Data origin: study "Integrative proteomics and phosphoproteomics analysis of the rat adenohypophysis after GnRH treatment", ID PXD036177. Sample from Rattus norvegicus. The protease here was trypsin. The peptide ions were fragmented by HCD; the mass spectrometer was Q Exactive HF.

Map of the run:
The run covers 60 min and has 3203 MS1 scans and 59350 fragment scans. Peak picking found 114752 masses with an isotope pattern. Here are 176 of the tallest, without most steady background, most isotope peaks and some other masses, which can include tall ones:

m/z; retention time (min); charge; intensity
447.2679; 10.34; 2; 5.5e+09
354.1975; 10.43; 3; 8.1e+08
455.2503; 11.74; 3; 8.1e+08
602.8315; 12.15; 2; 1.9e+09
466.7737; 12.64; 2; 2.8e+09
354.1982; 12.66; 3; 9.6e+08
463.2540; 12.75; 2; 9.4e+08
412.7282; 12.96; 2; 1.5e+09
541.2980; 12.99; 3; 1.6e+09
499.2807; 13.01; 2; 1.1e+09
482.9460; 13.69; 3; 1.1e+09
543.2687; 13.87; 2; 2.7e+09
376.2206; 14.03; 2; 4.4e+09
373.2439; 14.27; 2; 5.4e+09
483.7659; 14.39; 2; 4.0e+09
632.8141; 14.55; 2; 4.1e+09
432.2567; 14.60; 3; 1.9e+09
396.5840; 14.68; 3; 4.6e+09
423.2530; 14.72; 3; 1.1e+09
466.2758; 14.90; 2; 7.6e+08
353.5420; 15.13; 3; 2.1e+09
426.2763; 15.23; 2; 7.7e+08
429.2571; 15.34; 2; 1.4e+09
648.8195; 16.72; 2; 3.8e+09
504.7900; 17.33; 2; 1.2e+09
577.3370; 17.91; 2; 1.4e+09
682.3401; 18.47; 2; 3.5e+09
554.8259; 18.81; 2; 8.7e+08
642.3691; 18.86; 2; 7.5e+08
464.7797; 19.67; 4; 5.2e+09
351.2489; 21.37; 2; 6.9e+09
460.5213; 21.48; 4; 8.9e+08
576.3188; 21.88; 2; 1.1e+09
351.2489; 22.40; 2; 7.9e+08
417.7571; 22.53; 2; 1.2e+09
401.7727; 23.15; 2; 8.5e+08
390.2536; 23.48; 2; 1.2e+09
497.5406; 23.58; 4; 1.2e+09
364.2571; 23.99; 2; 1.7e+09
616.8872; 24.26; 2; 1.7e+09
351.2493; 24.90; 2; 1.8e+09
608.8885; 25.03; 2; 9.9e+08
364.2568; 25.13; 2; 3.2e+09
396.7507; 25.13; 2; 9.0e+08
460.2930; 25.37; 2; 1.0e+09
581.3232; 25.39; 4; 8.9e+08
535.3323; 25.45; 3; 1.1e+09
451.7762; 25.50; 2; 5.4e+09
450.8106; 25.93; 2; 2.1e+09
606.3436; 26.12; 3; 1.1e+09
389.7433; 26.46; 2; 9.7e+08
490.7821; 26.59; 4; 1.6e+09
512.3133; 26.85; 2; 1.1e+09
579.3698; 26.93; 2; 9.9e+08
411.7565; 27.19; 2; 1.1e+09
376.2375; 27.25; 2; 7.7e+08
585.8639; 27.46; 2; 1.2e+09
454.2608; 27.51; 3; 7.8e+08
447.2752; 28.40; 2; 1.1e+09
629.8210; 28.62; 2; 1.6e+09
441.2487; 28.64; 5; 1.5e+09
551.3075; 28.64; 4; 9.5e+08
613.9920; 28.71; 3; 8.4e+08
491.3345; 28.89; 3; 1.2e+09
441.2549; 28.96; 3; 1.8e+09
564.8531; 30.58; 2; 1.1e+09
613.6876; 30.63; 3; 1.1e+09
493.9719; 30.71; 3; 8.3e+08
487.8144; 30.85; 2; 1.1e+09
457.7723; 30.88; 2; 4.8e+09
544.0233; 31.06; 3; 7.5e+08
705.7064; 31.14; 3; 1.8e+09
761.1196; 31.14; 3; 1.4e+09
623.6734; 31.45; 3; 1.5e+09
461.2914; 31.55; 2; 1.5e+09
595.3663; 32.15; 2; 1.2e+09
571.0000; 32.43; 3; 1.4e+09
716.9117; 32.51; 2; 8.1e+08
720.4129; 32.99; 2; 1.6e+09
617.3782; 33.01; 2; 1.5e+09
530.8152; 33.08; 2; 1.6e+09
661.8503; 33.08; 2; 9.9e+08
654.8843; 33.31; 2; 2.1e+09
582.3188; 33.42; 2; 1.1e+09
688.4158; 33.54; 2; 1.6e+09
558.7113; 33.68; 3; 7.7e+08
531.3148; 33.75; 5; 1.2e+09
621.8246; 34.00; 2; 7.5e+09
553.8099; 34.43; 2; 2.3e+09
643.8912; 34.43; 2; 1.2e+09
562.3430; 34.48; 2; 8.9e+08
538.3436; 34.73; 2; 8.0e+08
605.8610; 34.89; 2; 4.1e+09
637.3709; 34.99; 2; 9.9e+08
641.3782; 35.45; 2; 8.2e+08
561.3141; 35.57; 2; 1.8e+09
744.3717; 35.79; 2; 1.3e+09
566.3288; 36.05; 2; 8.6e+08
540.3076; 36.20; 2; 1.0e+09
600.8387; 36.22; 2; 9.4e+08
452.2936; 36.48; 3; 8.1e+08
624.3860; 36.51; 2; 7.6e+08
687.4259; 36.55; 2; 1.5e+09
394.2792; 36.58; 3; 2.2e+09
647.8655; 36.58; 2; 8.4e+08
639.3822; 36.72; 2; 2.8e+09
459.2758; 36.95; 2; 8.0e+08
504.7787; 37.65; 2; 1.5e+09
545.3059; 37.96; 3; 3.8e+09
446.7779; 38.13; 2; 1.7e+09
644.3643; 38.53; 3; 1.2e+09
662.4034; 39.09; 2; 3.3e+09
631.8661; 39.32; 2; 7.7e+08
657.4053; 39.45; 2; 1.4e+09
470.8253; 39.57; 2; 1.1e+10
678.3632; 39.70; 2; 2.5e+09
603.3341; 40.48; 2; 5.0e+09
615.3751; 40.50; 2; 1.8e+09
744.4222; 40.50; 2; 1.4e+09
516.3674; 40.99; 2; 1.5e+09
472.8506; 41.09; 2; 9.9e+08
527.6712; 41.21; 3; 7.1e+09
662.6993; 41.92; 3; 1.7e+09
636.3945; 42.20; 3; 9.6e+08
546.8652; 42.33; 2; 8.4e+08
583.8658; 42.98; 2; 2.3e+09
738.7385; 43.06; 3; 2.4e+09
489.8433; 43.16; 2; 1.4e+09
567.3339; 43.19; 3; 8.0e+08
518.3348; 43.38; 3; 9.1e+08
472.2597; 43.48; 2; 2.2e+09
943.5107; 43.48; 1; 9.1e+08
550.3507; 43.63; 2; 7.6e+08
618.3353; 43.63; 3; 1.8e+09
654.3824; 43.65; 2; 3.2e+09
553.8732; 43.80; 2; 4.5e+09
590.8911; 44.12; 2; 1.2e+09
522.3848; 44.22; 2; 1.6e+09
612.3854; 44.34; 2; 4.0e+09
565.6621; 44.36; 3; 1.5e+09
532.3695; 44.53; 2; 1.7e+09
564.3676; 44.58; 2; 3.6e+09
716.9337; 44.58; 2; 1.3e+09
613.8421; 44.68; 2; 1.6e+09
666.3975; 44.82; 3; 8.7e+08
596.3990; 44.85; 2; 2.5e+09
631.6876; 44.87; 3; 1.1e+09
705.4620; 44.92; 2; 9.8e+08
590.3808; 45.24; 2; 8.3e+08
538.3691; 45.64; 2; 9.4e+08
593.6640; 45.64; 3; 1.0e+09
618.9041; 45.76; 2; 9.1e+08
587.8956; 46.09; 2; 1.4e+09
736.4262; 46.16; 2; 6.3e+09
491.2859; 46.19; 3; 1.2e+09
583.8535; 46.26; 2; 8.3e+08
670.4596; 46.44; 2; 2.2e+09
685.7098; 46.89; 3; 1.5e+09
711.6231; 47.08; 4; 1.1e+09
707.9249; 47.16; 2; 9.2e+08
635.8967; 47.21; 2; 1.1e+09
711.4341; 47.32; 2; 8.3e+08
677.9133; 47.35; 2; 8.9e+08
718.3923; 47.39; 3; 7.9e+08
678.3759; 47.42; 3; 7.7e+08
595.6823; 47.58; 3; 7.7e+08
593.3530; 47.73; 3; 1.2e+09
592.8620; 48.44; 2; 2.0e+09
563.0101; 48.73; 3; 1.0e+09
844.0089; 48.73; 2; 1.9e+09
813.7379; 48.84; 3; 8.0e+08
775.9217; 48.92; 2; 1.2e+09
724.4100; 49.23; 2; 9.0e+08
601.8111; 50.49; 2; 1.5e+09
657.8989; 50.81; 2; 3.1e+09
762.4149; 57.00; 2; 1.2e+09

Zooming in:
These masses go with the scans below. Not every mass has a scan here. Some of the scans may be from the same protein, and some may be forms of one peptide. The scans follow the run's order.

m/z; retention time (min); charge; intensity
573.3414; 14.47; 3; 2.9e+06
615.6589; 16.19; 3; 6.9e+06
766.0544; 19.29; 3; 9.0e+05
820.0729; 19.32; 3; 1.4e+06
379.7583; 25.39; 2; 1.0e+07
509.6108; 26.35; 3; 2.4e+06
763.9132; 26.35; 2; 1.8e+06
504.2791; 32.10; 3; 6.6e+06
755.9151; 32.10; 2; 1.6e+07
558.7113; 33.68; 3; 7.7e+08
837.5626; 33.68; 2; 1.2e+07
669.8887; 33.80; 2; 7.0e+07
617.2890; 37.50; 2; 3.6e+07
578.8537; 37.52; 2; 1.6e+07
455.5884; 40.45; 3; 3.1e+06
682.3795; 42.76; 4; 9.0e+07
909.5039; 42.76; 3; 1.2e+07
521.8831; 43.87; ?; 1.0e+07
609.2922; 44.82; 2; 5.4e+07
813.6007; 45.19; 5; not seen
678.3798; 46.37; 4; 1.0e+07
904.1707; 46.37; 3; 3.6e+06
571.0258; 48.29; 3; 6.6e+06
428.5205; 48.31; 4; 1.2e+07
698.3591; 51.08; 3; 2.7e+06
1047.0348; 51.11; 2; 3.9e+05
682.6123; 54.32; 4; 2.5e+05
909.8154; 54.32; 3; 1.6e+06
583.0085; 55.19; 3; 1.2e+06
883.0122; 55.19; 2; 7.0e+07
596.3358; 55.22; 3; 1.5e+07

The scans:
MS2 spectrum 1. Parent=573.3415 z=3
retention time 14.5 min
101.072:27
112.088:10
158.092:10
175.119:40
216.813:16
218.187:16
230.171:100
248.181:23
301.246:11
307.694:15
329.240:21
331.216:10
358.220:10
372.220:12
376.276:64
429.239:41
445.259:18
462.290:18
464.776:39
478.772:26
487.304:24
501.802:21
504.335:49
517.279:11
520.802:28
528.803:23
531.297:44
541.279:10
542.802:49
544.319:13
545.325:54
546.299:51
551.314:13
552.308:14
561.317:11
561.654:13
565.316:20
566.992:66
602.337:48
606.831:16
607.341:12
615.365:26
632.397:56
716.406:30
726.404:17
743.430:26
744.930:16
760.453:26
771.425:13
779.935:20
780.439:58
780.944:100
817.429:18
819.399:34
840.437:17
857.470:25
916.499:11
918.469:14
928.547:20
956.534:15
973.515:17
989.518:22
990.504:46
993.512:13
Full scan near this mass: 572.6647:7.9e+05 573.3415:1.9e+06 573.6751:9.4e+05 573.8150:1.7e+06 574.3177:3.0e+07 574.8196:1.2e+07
Interpretation: (+229.16)-SEAQK(+229.16)PNEK(+229.16)
How sure: strong, 90%
Peak labels: 230.171 -> whole tag, 376.276 -> y1, 602.337 -> y3-NH3, 716.406 -> y4, 101.072 -> Imm-Q, 487.304 -> y2-H2O, 501.802 -> b5²⁺, 607.341 -> b7²⁺, 517.279 -> b3

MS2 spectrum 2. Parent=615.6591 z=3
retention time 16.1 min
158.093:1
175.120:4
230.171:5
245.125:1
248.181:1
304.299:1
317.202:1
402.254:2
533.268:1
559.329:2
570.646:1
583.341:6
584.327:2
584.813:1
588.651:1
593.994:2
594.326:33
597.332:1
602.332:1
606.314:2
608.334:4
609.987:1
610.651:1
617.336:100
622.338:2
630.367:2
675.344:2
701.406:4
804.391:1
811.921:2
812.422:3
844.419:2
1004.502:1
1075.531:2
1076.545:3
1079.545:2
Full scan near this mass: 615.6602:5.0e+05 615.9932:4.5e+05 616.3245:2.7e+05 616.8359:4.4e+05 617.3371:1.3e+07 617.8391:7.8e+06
Interpretation: (+229.16)-DK(+229.16)EM(+15.99)NSQIYSR
How sure: weak, 60%
Peak labels: 594.326 -> precursor-CH4SO³⁺, 230.171 -> whole tag, 175.120 -> y1, 1075.531 -> b5-NH3, 317.202 -> a1, 158.093 -> y1-NH3, 245.125 -> y2-NH3, 609.987 -> precursor-NH3³⁺

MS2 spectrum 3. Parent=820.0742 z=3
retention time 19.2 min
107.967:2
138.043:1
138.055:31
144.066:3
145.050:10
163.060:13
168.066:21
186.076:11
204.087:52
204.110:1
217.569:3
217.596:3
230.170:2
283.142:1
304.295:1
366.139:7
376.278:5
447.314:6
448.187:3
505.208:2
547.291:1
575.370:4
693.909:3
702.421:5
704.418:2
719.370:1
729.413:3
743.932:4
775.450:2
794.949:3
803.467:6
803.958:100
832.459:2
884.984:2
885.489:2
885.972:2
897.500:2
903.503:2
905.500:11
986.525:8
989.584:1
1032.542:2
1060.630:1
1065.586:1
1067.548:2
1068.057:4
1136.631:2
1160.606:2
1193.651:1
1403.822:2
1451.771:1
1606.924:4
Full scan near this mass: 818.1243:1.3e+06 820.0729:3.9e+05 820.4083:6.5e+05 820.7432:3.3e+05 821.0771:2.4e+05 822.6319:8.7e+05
Interpretation: (+229.16)-N(+1054.37)ATLAEQAK(+229.16)
How sure: strong, 90%
Peak labels: 803.958 -> Y1²⁺, 204.087 -> oxonium HexNAc, 138.055 -> oxonium HexNAc fragment, 168.066 -> oxonium HexNAc-2H2O, 186.076 -> oxonium HexNAc-H2O, 905.500 -> Y2²⁺, 986.525 -> Y3²⁺, 366.139 -> oxonium HexHexNAc, 447.314 -> y2, 376.278 -> y1, 702.421 -> Y0²⁺, 575.370 -> y3, 1606.924 -> Y1, 1068.057 -> Y4²⁺ 13C, 144.066 -> oxonium HexNAc fragment, 775.450 -> y5, 704.418 -> y4, 230.170 -> whole tag, 1403.822 -> Y0, 1067.548 -> Y4²⁺, 1060.630 -> y8, 989.584 -> y7

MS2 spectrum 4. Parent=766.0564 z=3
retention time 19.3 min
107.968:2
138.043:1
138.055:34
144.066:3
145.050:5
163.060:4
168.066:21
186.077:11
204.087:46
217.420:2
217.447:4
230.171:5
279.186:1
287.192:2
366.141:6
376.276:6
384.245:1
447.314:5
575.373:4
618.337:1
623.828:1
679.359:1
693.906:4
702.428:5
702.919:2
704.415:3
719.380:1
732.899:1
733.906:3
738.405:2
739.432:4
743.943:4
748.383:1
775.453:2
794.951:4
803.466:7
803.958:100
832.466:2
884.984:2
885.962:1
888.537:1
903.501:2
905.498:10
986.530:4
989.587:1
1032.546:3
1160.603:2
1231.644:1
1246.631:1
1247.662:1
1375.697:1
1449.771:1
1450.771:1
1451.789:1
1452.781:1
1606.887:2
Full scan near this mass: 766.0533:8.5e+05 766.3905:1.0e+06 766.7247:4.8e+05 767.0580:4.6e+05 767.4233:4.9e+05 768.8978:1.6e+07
Interpretation: (+229.16)-N(+892.32)ATLAEQAK(+229.16)
How sure: strong, 90%
Peak labels: 803.958 -> Y1²⁺, 204.087 -> oxonium HexNAc, 138.055 -> oxonium HexNAc fragment, 168.066 -> oxonium HexNAc-2H2O, 186.077 -> oxonium HexNAc-H2O, 905.498 -> Y2²⁺, 376.276 -> y1, 366.141 -> oxonium HexHexNAc, 447.314 -> y2, 230.171 -> whole tag, 986.530 -> Y3²⁺, 575.373 -> y3, 704.415 -> y4, 144.066 -> oxonium HexNAc fragment, 775.453 -> y5, 989.587 -> y7, 888.537 -> y6

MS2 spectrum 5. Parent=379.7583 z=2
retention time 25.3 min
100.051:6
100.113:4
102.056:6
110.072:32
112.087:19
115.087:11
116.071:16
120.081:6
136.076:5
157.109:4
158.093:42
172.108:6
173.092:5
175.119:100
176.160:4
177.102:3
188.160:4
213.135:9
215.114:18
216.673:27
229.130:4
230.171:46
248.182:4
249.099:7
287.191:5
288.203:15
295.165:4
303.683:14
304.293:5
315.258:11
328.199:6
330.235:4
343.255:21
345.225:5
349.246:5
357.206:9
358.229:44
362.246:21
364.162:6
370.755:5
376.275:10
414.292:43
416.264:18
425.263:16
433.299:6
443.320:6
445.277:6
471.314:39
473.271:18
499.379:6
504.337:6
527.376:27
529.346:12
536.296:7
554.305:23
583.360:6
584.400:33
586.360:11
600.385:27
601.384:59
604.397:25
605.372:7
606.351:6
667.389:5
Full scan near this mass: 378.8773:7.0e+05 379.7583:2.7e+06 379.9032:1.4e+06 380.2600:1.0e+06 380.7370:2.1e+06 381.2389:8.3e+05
Interpretation: none found

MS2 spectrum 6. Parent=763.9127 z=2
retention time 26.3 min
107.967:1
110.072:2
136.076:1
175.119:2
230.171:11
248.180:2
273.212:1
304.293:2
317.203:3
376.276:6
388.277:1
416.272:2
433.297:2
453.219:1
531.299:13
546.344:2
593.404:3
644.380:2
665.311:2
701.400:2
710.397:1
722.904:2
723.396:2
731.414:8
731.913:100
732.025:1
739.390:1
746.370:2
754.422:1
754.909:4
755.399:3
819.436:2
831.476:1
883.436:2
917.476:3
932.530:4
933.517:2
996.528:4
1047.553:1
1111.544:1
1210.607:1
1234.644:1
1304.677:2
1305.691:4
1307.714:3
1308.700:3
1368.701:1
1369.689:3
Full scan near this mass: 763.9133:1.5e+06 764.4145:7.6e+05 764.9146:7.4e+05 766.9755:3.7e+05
Interpretation: (+229.16)-SVDLGSESM(+15.99)K(+229.16)
How sure: very strong, 99%
Peak labels: 731.913 -> precursor-CH4SO²⁺, 531.299 -> b3, 230.171 -> whole tag, 376.276 -> y1, 932.530 -> y7-CH4SO, 754.909 -> precursor-H2O²⁺, 996.528 -> y7, 317.203 -> b1, 755.399 -> precursor-NH3²⁺, 917.476 -> b7, 644.380 -> b4, 416.272 -> b2, 883.436 -> y6, 819.436 -> y6-CH4SO, 546.344 -> y3-CH4SO, 701.400 -> b5, 1047.553 -> y8-CH4SO, 388.277 -> a2, 1210.607 -> y9, 1111.544 -> y8, 739.390 -> y4

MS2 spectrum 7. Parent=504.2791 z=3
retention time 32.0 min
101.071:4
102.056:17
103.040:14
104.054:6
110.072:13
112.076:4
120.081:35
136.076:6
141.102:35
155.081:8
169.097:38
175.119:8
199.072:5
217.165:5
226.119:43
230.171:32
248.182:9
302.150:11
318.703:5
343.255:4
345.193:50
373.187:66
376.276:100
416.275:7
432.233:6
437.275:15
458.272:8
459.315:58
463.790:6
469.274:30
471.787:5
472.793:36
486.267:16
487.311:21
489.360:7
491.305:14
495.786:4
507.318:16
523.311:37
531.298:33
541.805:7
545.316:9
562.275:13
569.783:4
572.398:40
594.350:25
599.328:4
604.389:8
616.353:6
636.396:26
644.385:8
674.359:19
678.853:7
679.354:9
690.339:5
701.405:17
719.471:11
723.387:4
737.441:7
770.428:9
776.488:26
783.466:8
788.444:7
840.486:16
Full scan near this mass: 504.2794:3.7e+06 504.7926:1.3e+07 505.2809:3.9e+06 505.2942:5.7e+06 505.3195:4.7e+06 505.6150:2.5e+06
Relative to scan 6, this peptide measures about 16.00 Da lighter. Shared peaks include that scan's b2, b3, b4, b5 and y1. Moved by the same mass: that scan's y4 to 723.387.
Interpretation: (+229.16)-SVDLGSESMK(+229.16)
How sure: very strong, 99%
Peak labels: 376.276 -> y1, 531.298 -> b3, 230.171 -> whole tag, 594.350 -> y3, 701.405 -> b5, 102.056 -> Imm-E, 507.318 -> y2, 770.428 -> b6-H2O, 644.385 -> b4, 416.275 -> b2, 788.444 -> b6, 104.054 -> Imm-M, 723.387 -> y4

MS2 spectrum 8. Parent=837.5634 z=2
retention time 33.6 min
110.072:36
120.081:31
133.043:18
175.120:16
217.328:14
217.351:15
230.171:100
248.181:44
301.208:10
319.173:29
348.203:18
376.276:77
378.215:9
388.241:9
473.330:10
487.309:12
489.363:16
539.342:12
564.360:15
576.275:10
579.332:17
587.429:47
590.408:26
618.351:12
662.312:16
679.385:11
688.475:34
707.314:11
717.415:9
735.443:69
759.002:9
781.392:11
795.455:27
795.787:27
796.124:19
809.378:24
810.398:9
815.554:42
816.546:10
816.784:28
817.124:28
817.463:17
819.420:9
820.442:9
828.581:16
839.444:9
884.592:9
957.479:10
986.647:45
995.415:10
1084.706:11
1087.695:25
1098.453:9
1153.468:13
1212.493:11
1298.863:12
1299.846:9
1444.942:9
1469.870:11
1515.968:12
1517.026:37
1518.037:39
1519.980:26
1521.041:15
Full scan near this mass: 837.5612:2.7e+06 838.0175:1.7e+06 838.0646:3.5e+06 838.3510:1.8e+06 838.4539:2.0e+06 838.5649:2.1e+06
Interpretation: (+229.16)-K(+229.16)TPVTVTLK(+229.16)
How sure: very strong, 99%
Peak labels: 230.171 -> whole tag, 376.276 -> y1, 587.429 -> b1, 986.647 -> y7, 688.475 -> b2, 590.408 -> y3, 1087.695 -> y8, 489.363 -> y2, 1298.863 -> b8, 1084.706 -> b6, 884.592 -> b4

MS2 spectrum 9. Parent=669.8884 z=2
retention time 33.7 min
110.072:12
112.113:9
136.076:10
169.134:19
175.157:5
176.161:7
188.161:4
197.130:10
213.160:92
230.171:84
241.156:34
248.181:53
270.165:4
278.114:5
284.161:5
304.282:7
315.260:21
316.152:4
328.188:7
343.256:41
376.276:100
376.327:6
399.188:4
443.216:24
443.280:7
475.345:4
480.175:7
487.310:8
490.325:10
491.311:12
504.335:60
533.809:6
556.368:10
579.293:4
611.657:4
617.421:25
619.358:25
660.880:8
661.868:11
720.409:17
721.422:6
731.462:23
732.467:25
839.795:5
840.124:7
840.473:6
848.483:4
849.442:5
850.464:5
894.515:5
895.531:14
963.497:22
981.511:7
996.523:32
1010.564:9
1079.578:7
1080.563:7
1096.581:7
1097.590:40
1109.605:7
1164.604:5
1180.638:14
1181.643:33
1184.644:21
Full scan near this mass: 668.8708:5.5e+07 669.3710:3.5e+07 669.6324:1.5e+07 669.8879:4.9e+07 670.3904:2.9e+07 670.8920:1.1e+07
Interpretation: (+229.16)-IFETQDK(+229.16)
How sure: very strong, 98%
Peak labels: 376.276 -> y1, 230.171 -> whole tag, 343.256 -> b1, 996.523 -> y6, 619.358 -> b3, 963.497 -> b6, 315.260 -> a1, 720.409 -> b4, 491.311 -> y2, 490.325 -> b2, 660.880 -> precursor-H2O²⁺, 849.442 -> y5, 848.483 -> b5

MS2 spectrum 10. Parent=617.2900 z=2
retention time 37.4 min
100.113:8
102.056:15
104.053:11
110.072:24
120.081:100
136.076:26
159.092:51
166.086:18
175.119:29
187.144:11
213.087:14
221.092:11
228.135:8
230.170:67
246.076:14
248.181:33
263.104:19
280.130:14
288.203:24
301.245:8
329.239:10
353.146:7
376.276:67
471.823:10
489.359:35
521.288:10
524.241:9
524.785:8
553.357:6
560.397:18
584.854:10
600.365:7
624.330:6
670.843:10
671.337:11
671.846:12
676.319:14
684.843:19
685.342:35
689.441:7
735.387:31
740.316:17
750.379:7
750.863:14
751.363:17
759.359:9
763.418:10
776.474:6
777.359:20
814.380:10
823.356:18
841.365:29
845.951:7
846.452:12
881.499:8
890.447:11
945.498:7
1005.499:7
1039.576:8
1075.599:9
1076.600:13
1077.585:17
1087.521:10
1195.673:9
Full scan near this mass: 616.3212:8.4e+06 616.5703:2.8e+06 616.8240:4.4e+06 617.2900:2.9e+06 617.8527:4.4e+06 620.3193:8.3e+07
Interpretation: (+229.16)-M(+15.99)M(+15.99)SETLNF
How sure: very strong, 99%
Peak labels: 120.081 -> Imm-F, 230.170 -> whole tag, 841.365 -> b5, 263.104 -> y2-NH3, 166.086 -> y1, 823.356 -> b5-H2O, 740.316 -> b4, 102.056 -> Imm-E, 280.130 -> y2, 676.319 -> b4-CH4SO, 104.053 -> Imm-M, 890.447 -> b6-CH4SO, 524.241 -> b2

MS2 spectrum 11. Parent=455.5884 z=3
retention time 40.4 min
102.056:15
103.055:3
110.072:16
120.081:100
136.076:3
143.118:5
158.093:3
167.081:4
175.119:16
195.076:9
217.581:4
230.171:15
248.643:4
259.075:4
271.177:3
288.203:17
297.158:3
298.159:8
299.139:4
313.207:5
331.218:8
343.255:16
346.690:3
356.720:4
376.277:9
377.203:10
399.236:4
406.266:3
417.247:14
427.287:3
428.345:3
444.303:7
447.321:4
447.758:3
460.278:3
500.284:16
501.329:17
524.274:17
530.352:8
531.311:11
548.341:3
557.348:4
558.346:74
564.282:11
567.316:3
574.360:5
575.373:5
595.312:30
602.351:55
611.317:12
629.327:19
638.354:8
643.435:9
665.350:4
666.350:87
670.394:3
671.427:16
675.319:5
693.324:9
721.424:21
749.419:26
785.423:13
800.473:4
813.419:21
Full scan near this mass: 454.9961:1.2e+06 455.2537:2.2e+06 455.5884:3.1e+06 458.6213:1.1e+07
Interpretation: (+229.16)-TLGGLEM(+15.99)ELR at M+1
How sure: very strong, 99%
Peak labels: 558.346 -> b4, 629.327 -> y5-CH4SO, 501.329 -> b3, 288.203 -> y2, 500.284 -> y4-CH4SO, 671.427 -> b5, 175.119 -> y1, 102.056 -> Imm-E, 230.171 -> whole tag, 417.247 -> y3, 564.282 -> y4, 693.324 -> y5, 643.435 -> a5, 331.218 -> b1, 530.352 -> a4, 444.303 -> b2, 675.319 -> y5-H2O, 800.473 -> b6, 399.236 -> y3-H2O, 158.093 -> y1-NH3, 271.177 -> y2-NH3

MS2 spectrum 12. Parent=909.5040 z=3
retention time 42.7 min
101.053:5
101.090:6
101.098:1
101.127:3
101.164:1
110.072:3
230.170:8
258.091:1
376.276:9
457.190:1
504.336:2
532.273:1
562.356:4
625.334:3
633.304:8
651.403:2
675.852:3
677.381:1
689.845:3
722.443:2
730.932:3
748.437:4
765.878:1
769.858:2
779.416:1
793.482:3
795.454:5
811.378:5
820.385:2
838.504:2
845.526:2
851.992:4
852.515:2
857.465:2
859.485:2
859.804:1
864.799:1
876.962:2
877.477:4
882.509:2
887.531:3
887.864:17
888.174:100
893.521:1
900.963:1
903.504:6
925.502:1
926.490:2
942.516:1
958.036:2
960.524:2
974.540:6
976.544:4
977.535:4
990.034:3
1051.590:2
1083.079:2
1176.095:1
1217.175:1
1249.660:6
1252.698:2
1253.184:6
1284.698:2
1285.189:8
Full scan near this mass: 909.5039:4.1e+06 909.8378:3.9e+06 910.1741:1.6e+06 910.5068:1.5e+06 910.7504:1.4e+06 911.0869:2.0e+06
Interpretation: (+229.16)-K(+229.16)EEEK(+229.16)EELM(+15.99)EWWK(+229.16)
How sure: very strong, 99%
Peak labels: 888.174 -> precursor-CH4SO³⁺, 376.276 -> y1, 230.170 -> whole tag, 903.504 -> precursor-H2O³⁺, 974.540 -> b4, 795.454 -> b7²⁺, 877.477 -> y4, 748.437 -> y3, 851.992 -> b8²⁺, 562.356 -> y2, 730.932 -> b6²⁺, 990.034 -> b10²⁺, 876.962 -> y9²⁺, 845.526 -> b3, 1083.079 -> b11²⁺, 1176.095 -> b12²⁺, 925.502 -> b9²⁺

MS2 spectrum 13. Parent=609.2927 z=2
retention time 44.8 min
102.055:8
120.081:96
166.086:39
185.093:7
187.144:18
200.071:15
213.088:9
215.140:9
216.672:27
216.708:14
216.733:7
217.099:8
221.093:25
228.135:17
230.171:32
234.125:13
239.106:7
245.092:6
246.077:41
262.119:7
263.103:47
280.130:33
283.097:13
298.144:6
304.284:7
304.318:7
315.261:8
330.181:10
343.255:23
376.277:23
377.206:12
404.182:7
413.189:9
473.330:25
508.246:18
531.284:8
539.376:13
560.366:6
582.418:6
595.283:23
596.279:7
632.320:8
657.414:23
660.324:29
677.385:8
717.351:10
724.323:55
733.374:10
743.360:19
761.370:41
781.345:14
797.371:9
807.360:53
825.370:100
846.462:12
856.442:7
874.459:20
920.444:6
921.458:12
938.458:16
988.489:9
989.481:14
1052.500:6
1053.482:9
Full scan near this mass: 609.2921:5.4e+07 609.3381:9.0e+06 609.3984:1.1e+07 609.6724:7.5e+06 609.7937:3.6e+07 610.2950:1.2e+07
Against scan 10, the neutral mass is about 15.99 Da lighter. Shared peaks include scan 10's y1 and y2. Shifted by that mass: scan 10's b2 to 508.246, b4 to 724.323, b5 to 825.370.
Interpretation: (+229.16)-M(+15.99)MSETLNF
How sure: strong, 95%
Peak labels: 825.370 -> b5, 120.081 -> Imm-F, 724.323 -> b4, 807.360 -> b5-H2O, 263.103 -> y2-NH3, 761.370 -> b5-CH4SO, 166.086 -> y1, 280.130 -> y2, 230.171 -> whole tag, 660.324 -> b4-CH4SO, 595.283 -> b3, 874.459 -> b6-CH4SO, 508.246 -> b2, 187.144 -> int(TL-CO), 228.135 -> int(LN), 938.458 -> b6, 377.206 -> b1, 797.371 -> a5, 215.140 -> int(TL), 531.284 -> b3-CH4SO, 102.055 -> Imm-E, 262.119 -> y2-H2O, 920.444 -> b6-H2O, 1052.500 -> b7

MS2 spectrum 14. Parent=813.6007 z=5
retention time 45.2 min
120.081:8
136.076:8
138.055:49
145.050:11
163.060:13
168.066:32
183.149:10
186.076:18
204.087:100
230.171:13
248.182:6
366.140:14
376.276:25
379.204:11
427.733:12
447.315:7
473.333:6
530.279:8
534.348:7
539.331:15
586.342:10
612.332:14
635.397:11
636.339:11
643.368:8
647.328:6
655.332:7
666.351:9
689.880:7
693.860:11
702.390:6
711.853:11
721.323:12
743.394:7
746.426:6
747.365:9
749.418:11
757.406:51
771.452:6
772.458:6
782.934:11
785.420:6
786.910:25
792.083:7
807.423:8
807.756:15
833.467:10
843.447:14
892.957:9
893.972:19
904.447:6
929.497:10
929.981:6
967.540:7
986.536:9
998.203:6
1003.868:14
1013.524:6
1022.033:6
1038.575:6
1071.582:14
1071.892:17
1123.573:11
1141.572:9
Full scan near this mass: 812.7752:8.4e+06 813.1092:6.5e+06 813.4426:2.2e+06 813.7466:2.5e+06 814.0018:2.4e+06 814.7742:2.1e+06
Interpretation: (+229.16)-DLQGNPIAN(+1054.37)ATISVDGIDHDVTSAK(+229.16)
How sure: strong, 90%
Peak labels: 204.087 -> oxonium HexNAc, 757.406 -> b5, 138.055 -> oxonium HexNAc fragment, 168.066 -> oxonium HexNAc-2H2O, 786.910 -> y13²⁺, 376.276 -> y1, 893.972 -> y15²⁺, 186.076 -> oxonium HexNAc-H2O, 1003.868 -> Y0³⁺, 366.140 -> oxonium HexHexNAc, 1071.582 -> Y1³⁺, 843.447 -> y14²⁺, 230.171 -> whole tag, 636.339 -> y10²⁺, 635.397 -> y4, 693.860 -> y11²⁺, 586.342 -> b3, 929.497 -> y16²⁺, 986.536 -> y7, 643.368 -> b4, 743.394 -> y12²⁺, 534.348 -> y3, 967.540 -> b7, 447.315 -> y2, 1013.524 -> y18-NH3²⁺, 1038.575 -> b8, 1022.033 -> y18²⁺

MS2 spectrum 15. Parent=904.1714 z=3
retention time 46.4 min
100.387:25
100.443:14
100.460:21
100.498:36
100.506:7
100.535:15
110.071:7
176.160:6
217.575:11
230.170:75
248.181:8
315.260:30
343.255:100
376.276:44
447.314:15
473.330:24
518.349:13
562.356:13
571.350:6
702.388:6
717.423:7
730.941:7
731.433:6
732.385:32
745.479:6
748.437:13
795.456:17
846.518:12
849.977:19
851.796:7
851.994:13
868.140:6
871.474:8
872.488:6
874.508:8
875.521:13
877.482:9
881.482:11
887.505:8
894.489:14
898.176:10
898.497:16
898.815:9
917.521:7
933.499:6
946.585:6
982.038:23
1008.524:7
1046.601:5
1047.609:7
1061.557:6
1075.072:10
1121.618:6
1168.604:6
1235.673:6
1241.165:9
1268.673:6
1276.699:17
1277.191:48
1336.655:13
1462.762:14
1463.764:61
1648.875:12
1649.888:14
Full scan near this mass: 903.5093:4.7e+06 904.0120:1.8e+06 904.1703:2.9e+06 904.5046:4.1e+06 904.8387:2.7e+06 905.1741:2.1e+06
Against scan 12, this peptide measures about 16.00 Da lighter. Recurring here: scan 12's b6²⁺, b7²⁺, b8²⁺, y1, y2, y3 and y4. Shifted by that mass, divided by the ion's charge: that scan's b9²⁺ to 917.521, b10²⁺ to 982.038, b11²⁺ to 1075.072.
Interpretation: (+229.16)-K(+229.16)EEEK(+229.16)EELMEWWK(+229.16)
How sure: very strong, 99%
Peak labels: 230.170 -> whole tag, 376.276 -> y1, 982.038 -> b10²⁺, 795.456 -> b7²⁺, 898.497 -> precursor-NH3³⁺, 748.437 -> y3, 851.994 -> b8²⁺, 562.356 -> y2, 898.176 -> precursor-H2O³⁺, 1075.072 -> b11²⁺, 877.482 -> y4, 1008.524 -> y5, 730.941 -> b6²⁺, 917.521 -> b9²⁺, 1121.618 -> y6, 933.499 -> y10²⁺
Another precursor seems to contribute: (+229.16)-LPMGMTAENLAAK(+229.16) (2+, m/z 903.01): 447.314 -> y2, 518.349 -> y3, 571.350 -> b3, 745.479 -> y5, 1046.601 -> y8, 1462.762 -> y12

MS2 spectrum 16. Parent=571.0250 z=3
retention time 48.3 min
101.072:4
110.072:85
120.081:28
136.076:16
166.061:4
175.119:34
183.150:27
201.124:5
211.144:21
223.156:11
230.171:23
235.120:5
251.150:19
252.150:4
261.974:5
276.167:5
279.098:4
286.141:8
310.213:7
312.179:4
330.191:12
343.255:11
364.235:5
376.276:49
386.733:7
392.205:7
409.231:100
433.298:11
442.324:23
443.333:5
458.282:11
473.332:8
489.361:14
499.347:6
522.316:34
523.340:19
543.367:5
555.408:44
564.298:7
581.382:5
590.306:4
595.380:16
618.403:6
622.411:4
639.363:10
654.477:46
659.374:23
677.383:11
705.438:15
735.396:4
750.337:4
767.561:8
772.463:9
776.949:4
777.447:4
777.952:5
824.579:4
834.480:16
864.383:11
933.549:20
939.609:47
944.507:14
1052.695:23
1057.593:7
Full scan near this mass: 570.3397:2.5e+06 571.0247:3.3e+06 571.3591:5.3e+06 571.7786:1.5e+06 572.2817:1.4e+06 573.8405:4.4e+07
Interpretation: (+229.16)-LVLVLGDLHIPHR
How sure: very strong, 99%
Peak labels: 409.231 -> y3, 110.072 -> Imm-H, 939.609 -> b7, 654.477 -> b4, 555.408 -> b3, 175.119 -> y1, 522.316 -> y4, 183.150 -> int(IP-CO), 659.374 -> y5, 1052.695 -> b8, 442.324 -> b2, 230.171 -> whole tag, 211.144 -> int(IP), 251.150 -> int(LH), 595.380 -> b9²⁺, 944.507 -> y8, 330.191 -> y5²⁺, 343.255 -> b1, 223.156 -> int(LH-CO), 772.463 -> y6, 767.561 -> b5, 286.141 -> int(LGD), 386.733 -> y6²⁺, 392.205 -> y3-NH3, 1057.593 -> y9, 235.120 -> int(PH), 364.235 -> int(LHI), 824.579 -> b6, 312.179 -> y2

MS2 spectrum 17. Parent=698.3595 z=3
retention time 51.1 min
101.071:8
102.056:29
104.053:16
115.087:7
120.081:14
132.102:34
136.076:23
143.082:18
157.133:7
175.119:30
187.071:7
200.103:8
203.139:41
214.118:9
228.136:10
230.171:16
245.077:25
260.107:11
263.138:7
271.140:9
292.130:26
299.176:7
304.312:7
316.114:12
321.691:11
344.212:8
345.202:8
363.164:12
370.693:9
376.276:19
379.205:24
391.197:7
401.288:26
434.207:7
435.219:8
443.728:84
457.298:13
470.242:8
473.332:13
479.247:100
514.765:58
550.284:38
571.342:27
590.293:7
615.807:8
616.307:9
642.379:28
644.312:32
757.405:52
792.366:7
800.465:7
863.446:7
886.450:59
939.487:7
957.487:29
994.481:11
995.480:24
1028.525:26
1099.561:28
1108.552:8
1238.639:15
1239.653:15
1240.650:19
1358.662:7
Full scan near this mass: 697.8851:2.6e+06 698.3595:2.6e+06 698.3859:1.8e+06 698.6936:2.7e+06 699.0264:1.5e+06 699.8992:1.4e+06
Interpretation: (+229.16)-NINADEAAAMGAVYQAAAL
How sure: very strong, 99%
Peak labels: 886.450 -> b6, 757.405 -> b5, 203.139 -> y2, 132.102 -> y1, 102.056 -> Imm-E, 957.487 -> b7, 1099.561 -> b9, 642.379 -> b4, 571.342 -> b3, 1028.525 -> b8, 136.076 -> Imm-Y, 230.171 -> whole tag, 104.053 -> Imm-M, 457.298 -> b2, 363.164 -> int(YQA), 316.114 -> int(ADE), 260.107 -> int(AMG), 228.136 -> int(GAV), 214.118 -> int(AAA), 271.140 -> int(QAA), 101.071 -> Imm-Q, 344.212 -> b1, 434.207 -> int(YQAA), 1358.662 -> b12, 391.197 -> int(VYQ)

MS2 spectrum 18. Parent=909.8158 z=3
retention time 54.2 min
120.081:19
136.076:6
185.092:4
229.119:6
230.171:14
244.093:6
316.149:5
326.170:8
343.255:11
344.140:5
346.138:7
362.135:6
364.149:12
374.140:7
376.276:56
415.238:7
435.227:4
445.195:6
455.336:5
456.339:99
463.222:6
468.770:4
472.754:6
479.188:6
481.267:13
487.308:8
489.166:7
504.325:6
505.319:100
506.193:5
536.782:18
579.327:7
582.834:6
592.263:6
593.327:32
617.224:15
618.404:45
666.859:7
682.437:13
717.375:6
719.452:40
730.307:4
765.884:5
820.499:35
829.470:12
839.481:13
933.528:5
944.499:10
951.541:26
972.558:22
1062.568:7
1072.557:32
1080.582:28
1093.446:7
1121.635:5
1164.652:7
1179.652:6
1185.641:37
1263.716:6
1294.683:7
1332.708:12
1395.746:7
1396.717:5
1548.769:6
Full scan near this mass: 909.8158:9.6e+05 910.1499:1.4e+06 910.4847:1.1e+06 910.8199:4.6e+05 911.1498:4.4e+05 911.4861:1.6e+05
Interpretation: (+229.16)-LIPEM(+15.99)DQIFTDVEMTTLEK(+229.16)
How sure: very strong, 99%
Peak labels: 505.319 -> y2, 456.339 -> b2, 376.276 -> y1, 618.404 -> y3, 719.452 -> y4, 1185.641 -> b8, 820.499 -> y5, 1072.557 -> b7, 1080.582 -> y7, 951.541 -> y6, 120.081 -> Imm-F, 617.224 -> int(PEM(+15.99)DQ), 230.171 -> whole tag, 682.437 -> b4, 1332.708 -> b9, 364.149 -> int(FTD), 829.470 -> b5, 343.255 -> b1, 944.499 -> b6, 487.308 -> y2-H2O, 489.166 -> int(PEM(+15.99)D), 1062.568 -> y7-H2O, 374.140 -> int(PEM(+15.99)), 346.138 -> int(FTD-H2O), 1294.683 -> y9, 1179.652 -> y8, 445.195 -> int(TDVE), 463.222 -> int(FTDV), 229.119 -> int(VE), 244.093 -> int(DQ), 316.149 -> int(TDV), 1121.635 -> b8-CH4SO, 933.528 -> y6-H2O, 730.307 -> int(PEM(+15.99)DQI)
Another precursor seems to contribute: (+229.16)-LGPGGLDPVEVYESLPEELQK(+229.16) (3+, m/z 909.84): 839.481 -> b7, 972.558 -> y6, 1164.652 -> b10, 1263.716 -> b11

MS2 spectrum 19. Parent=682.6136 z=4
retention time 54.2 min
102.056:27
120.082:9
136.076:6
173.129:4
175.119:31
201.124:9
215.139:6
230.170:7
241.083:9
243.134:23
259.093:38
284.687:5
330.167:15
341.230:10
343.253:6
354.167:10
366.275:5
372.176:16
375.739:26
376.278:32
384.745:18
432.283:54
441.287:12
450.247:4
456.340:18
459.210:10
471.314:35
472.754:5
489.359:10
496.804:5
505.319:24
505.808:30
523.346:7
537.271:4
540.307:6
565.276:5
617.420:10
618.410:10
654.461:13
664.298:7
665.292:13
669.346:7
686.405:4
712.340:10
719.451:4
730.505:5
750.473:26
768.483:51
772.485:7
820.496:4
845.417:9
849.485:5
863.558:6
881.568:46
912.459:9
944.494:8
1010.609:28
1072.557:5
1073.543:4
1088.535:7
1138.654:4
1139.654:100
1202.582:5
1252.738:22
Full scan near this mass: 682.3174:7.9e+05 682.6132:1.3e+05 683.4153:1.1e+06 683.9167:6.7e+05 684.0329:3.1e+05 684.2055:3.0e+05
The same neutral mass as scan 18, in a different charge state and at about the same time. Shared peaks include that scan's b2, b6, b7, y1, y2, y3, y4 and y5.
Interpretation: (+229.16)-LIPEM(+15.99)DQIFTDVEMTTLEK(+229.16)
How sure: strong, 90%
Peak labels: 376.278 -> y1, 102.056 -> Imm-E, 505.319 -> y2, 456.340 -> b2, 618.410 -> y3, 120.082 -> Imm-F, 944.494 -> b6, 230.170 -> whole tag, 343.253 -> b1, 1072.557 -> b7, 719.451 -> y4, 820.496 -> y5

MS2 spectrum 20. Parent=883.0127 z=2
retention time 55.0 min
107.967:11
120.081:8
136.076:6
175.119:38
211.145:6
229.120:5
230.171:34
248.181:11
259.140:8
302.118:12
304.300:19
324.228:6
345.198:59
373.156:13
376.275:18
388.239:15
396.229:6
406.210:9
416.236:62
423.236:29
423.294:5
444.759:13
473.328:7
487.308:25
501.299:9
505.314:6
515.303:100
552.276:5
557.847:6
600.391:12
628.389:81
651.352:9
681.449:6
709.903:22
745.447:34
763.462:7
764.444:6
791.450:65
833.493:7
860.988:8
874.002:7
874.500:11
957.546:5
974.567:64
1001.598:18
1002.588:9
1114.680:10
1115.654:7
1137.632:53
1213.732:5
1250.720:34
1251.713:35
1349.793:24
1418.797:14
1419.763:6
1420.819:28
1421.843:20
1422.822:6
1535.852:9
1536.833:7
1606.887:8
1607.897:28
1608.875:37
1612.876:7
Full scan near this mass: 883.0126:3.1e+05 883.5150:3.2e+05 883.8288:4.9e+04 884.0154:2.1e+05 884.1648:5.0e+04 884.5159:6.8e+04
Interpretation: (+229.16)-DAVIYPILVEFTR
How sure: very strong, 99%
Peak labels: 515.303 -> b3, 628.389 -> b4, 791.450 -> b5, 974.567 -> y8, 416.236 -> b2, 345.198 -> b1, 1137.632 -> y9, 175.119 -> y1, 1251.713 -> y10 13C, 1250.720 -> y10, 230.171 -> whole tag, 423.236 -> y3, 1420.819 -> y12, 487.308 -> a3, 1349.793 -> y11, 1001.598 -> b7, 388.239 -> a2, 600.391 -> a4, 874.500 -> precursor-NH3²⁺, 1114.680 -> b8, 406.210 -> y3-NH3, 651.352 -> y5, 120.081 -> Imm-F, 259.140 -> y2-NH3, 874.002 -> precursor-H2O²⁺, 763.462 -> a5, 211.145 -> int(PI), 324.228 -> int(PIL), 136.076 -> Imm-Y, 1213.732 -> b9, 957.546 -> y8-NH3, 229.120 -> int(VE), 552.276 -> y4

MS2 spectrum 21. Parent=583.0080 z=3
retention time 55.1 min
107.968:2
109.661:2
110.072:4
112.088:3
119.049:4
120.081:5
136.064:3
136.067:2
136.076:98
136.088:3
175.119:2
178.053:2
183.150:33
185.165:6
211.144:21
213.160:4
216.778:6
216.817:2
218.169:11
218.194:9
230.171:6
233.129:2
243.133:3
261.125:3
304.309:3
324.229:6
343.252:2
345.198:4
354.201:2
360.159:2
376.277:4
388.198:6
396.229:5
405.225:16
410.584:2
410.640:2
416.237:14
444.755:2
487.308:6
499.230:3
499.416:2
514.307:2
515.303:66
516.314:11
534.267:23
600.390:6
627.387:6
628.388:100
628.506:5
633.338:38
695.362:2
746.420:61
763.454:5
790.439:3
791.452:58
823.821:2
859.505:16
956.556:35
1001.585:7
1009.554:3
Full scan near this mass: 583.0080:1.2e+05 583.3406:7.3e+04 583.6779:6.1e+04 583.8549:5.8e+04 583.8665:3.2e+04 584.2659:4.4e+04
Relative to scan 20, this peptide measures about 18.01 Da lighter. The peaks in common include scan 20's b1, b2, b3, b4, b5, b7 and y1. Shifted by that mass: that scan's y3 to 405.225, y4 to 534.267, y5 to 633.338, y8 to 956.556.
Interpretation: (+229.16)-DAVIYPILVEFT(-18.01)R
How sure: strong, 85%
Peak labels: 628.388 -> b4, 136.076 -> Imm-Y, 515.303 -> b3, 746.420 -> y6, 791.452 -> b5, 633.338 -> y5, 956.556 -> y8, 183.150 -> int(PI-CO), 534.267 -> y4, 211.144 -> int(PI), 405.225 -> y3, 859.505 -> y7, 416.237 -> b2, 1001.585 -> b7, 185.165 -> int(VI-CO), 324.229 -> int(PIL), 388.198 -> y3-NH3, 230.171 -> whole tag, 600.390 -> a4, 487.308 -> a3, 120.081 -> Imm-F, 763.454 -> a5, 345.198 -> b1, 213.160 -> int(VI), 261.125 -> int(YP), 112.088 -> Imm-R-NH3, 175.119 -> y1, 233.129 -> int(YP-CO)

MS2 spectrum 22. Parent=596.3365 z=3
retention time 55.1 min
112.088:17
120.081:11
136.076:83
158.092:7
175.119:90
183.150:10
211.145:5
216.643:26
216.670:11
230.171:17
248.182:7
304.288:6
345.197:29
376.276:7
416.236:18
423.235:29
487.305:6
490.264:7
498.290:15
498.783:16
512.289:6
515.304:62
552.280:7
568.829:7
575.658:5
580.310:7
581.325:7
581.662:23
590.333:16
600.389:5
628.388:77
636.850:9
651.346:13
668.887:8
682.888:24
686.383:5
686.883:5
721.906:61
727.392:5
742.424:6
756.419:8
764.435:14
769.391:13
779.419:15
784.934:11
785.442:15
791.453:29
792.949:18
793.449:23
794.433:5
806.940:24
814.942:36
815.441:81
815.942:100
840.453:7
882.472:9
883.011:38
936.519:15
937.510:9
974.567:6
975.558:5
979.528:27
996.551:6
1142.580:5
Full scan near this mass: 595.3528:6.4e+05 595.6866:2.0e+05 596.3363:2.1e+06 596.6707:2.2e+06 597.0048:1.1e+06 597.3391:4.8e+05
Interpretation: unidentified

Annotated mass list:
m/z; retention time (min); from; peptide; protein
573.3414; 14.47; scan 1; (+229.16)-SEAQK(+229.16)PNEK(+229.16); Hyou1
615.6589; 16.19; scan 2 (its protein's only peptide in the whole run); (+229.16)-DK(+229.16)EM(+15.99)NSQIYSR (uncertain); Atp9a, if the peptide is right (rests on one peptide)
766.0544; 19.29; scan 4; (+229.16)-N(+892.32)ATLAEQAK(+229.16); Hyou1
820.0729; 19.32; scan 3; (+229.16)-N(+1054.37)ATLAEQAK(+229.16); Hyou1
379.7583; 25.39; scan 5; unknown; -
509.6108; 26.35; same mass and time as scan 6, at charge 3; (+229.16)-SVDLGSESM(+15.99)K(+229.16); Hyou1
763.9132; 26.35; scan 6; (+229.16)-SVDLGSESM(+15.99)K(+229.16); Hyou1
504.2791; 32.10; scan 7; (+229.16)-SVDLGSESMK(+229.16); Hyou1
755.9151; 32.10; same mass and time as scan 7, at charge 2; (+229.16)-SVDLGSESMK(+229.16); Hyou1
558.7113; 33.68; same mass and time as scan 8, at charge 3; (+229.16)-K(+229.16)TPVTVTLK(+229.16); Hyou1
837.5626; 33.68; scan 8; (+229.16)-K(+229.16)TPVTVTLK(+229.16); Hyou1
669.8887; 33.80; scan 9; (+229.16)-IFETQDK(+229.16); Hyou1
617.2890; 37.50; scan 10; (+229.16)-M(+15.99)M(+15.99)SETLNF; Cpe
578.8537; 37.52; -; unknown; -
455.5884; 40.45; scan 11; (+229.16)-TLGGLEM(+15.99)ELR at M+1; Hyou1
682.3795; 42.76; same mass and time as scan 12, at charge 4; (+229.16)-K(+229.16)EEEK(+229.16)EELM(+15.99)EWWK(+229.16); Cpe
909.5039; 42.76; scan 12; (+229.16)-K(+229.16)EEEK(+229.16)EELM(+15.99)EWWK(+229.16); Cpe
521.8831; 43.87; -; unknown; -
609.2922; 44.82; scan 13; (+229.16)-M(+15.99)MSETLNF; Cpe
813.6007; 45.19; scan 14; (+229.16)-DLQGNPIAN(+1054.37)ATISVDGIDHDVTSAK(+229.16); Cpe
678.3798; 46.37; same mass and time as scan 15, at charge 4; (+229.16)-K(+229.16)EEEK(+229.16)EELMEWWK(+229.16); Cpe
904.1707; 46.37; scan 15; (+229.16)-K(+229.16)EEEK(+229.16)EELMEWWK(+229.16); Cpe
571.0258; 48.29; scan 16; (+229.16)-LVLVLGDLHIPHR; Vps29
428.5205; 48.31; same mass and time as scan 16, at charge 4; (+229.16)-LVLVLGDLHIPHR; Vps29
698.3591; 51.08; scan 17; (+229.16)-NINADEAAAMGAVYQAAAL; Hyou1
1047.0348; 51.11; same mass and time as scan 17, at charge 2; (+229.16)-NINADEAAAMGAVYQAAAL; Hyou1
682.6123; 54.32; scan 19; (+229.16)-LIPEM(+15.99)DQIFTDVEMTTLEK(+229.16); Hyou1
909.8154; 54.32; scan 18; (+229.16)-LIPEM(+15.99)DQIFTDVEMTTLEK(+229.16); Hyou1
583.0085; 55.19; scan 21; (+229.16)-DAVIYPILVEFT(-18.01)R; Hyou1
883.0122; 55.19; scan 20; (+229.16)-DAVIYPILVEFTR; Hyou1
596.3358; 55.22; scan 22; unknown; -

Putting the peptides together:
- Scans 1, 3, 4, 6, 7, 8, 9, 11, 17, 18, 19, 20 and 21: 9 peptides of Hypoxia up-regulated protein 1 (Hyou1, Q63617). These scans cover residues 37-46, 67-75, 269-278, 408-426, 439-451, 661-669, 747-753, 841-859 and 869-877 of its 999 residues.
- Scans 10, 12, 13, 14 and 15: 3 peptides of Carboxypeptidase E (Cpe, P15087). These scans cover residues 382-406 and 456-476 of its 476 residues.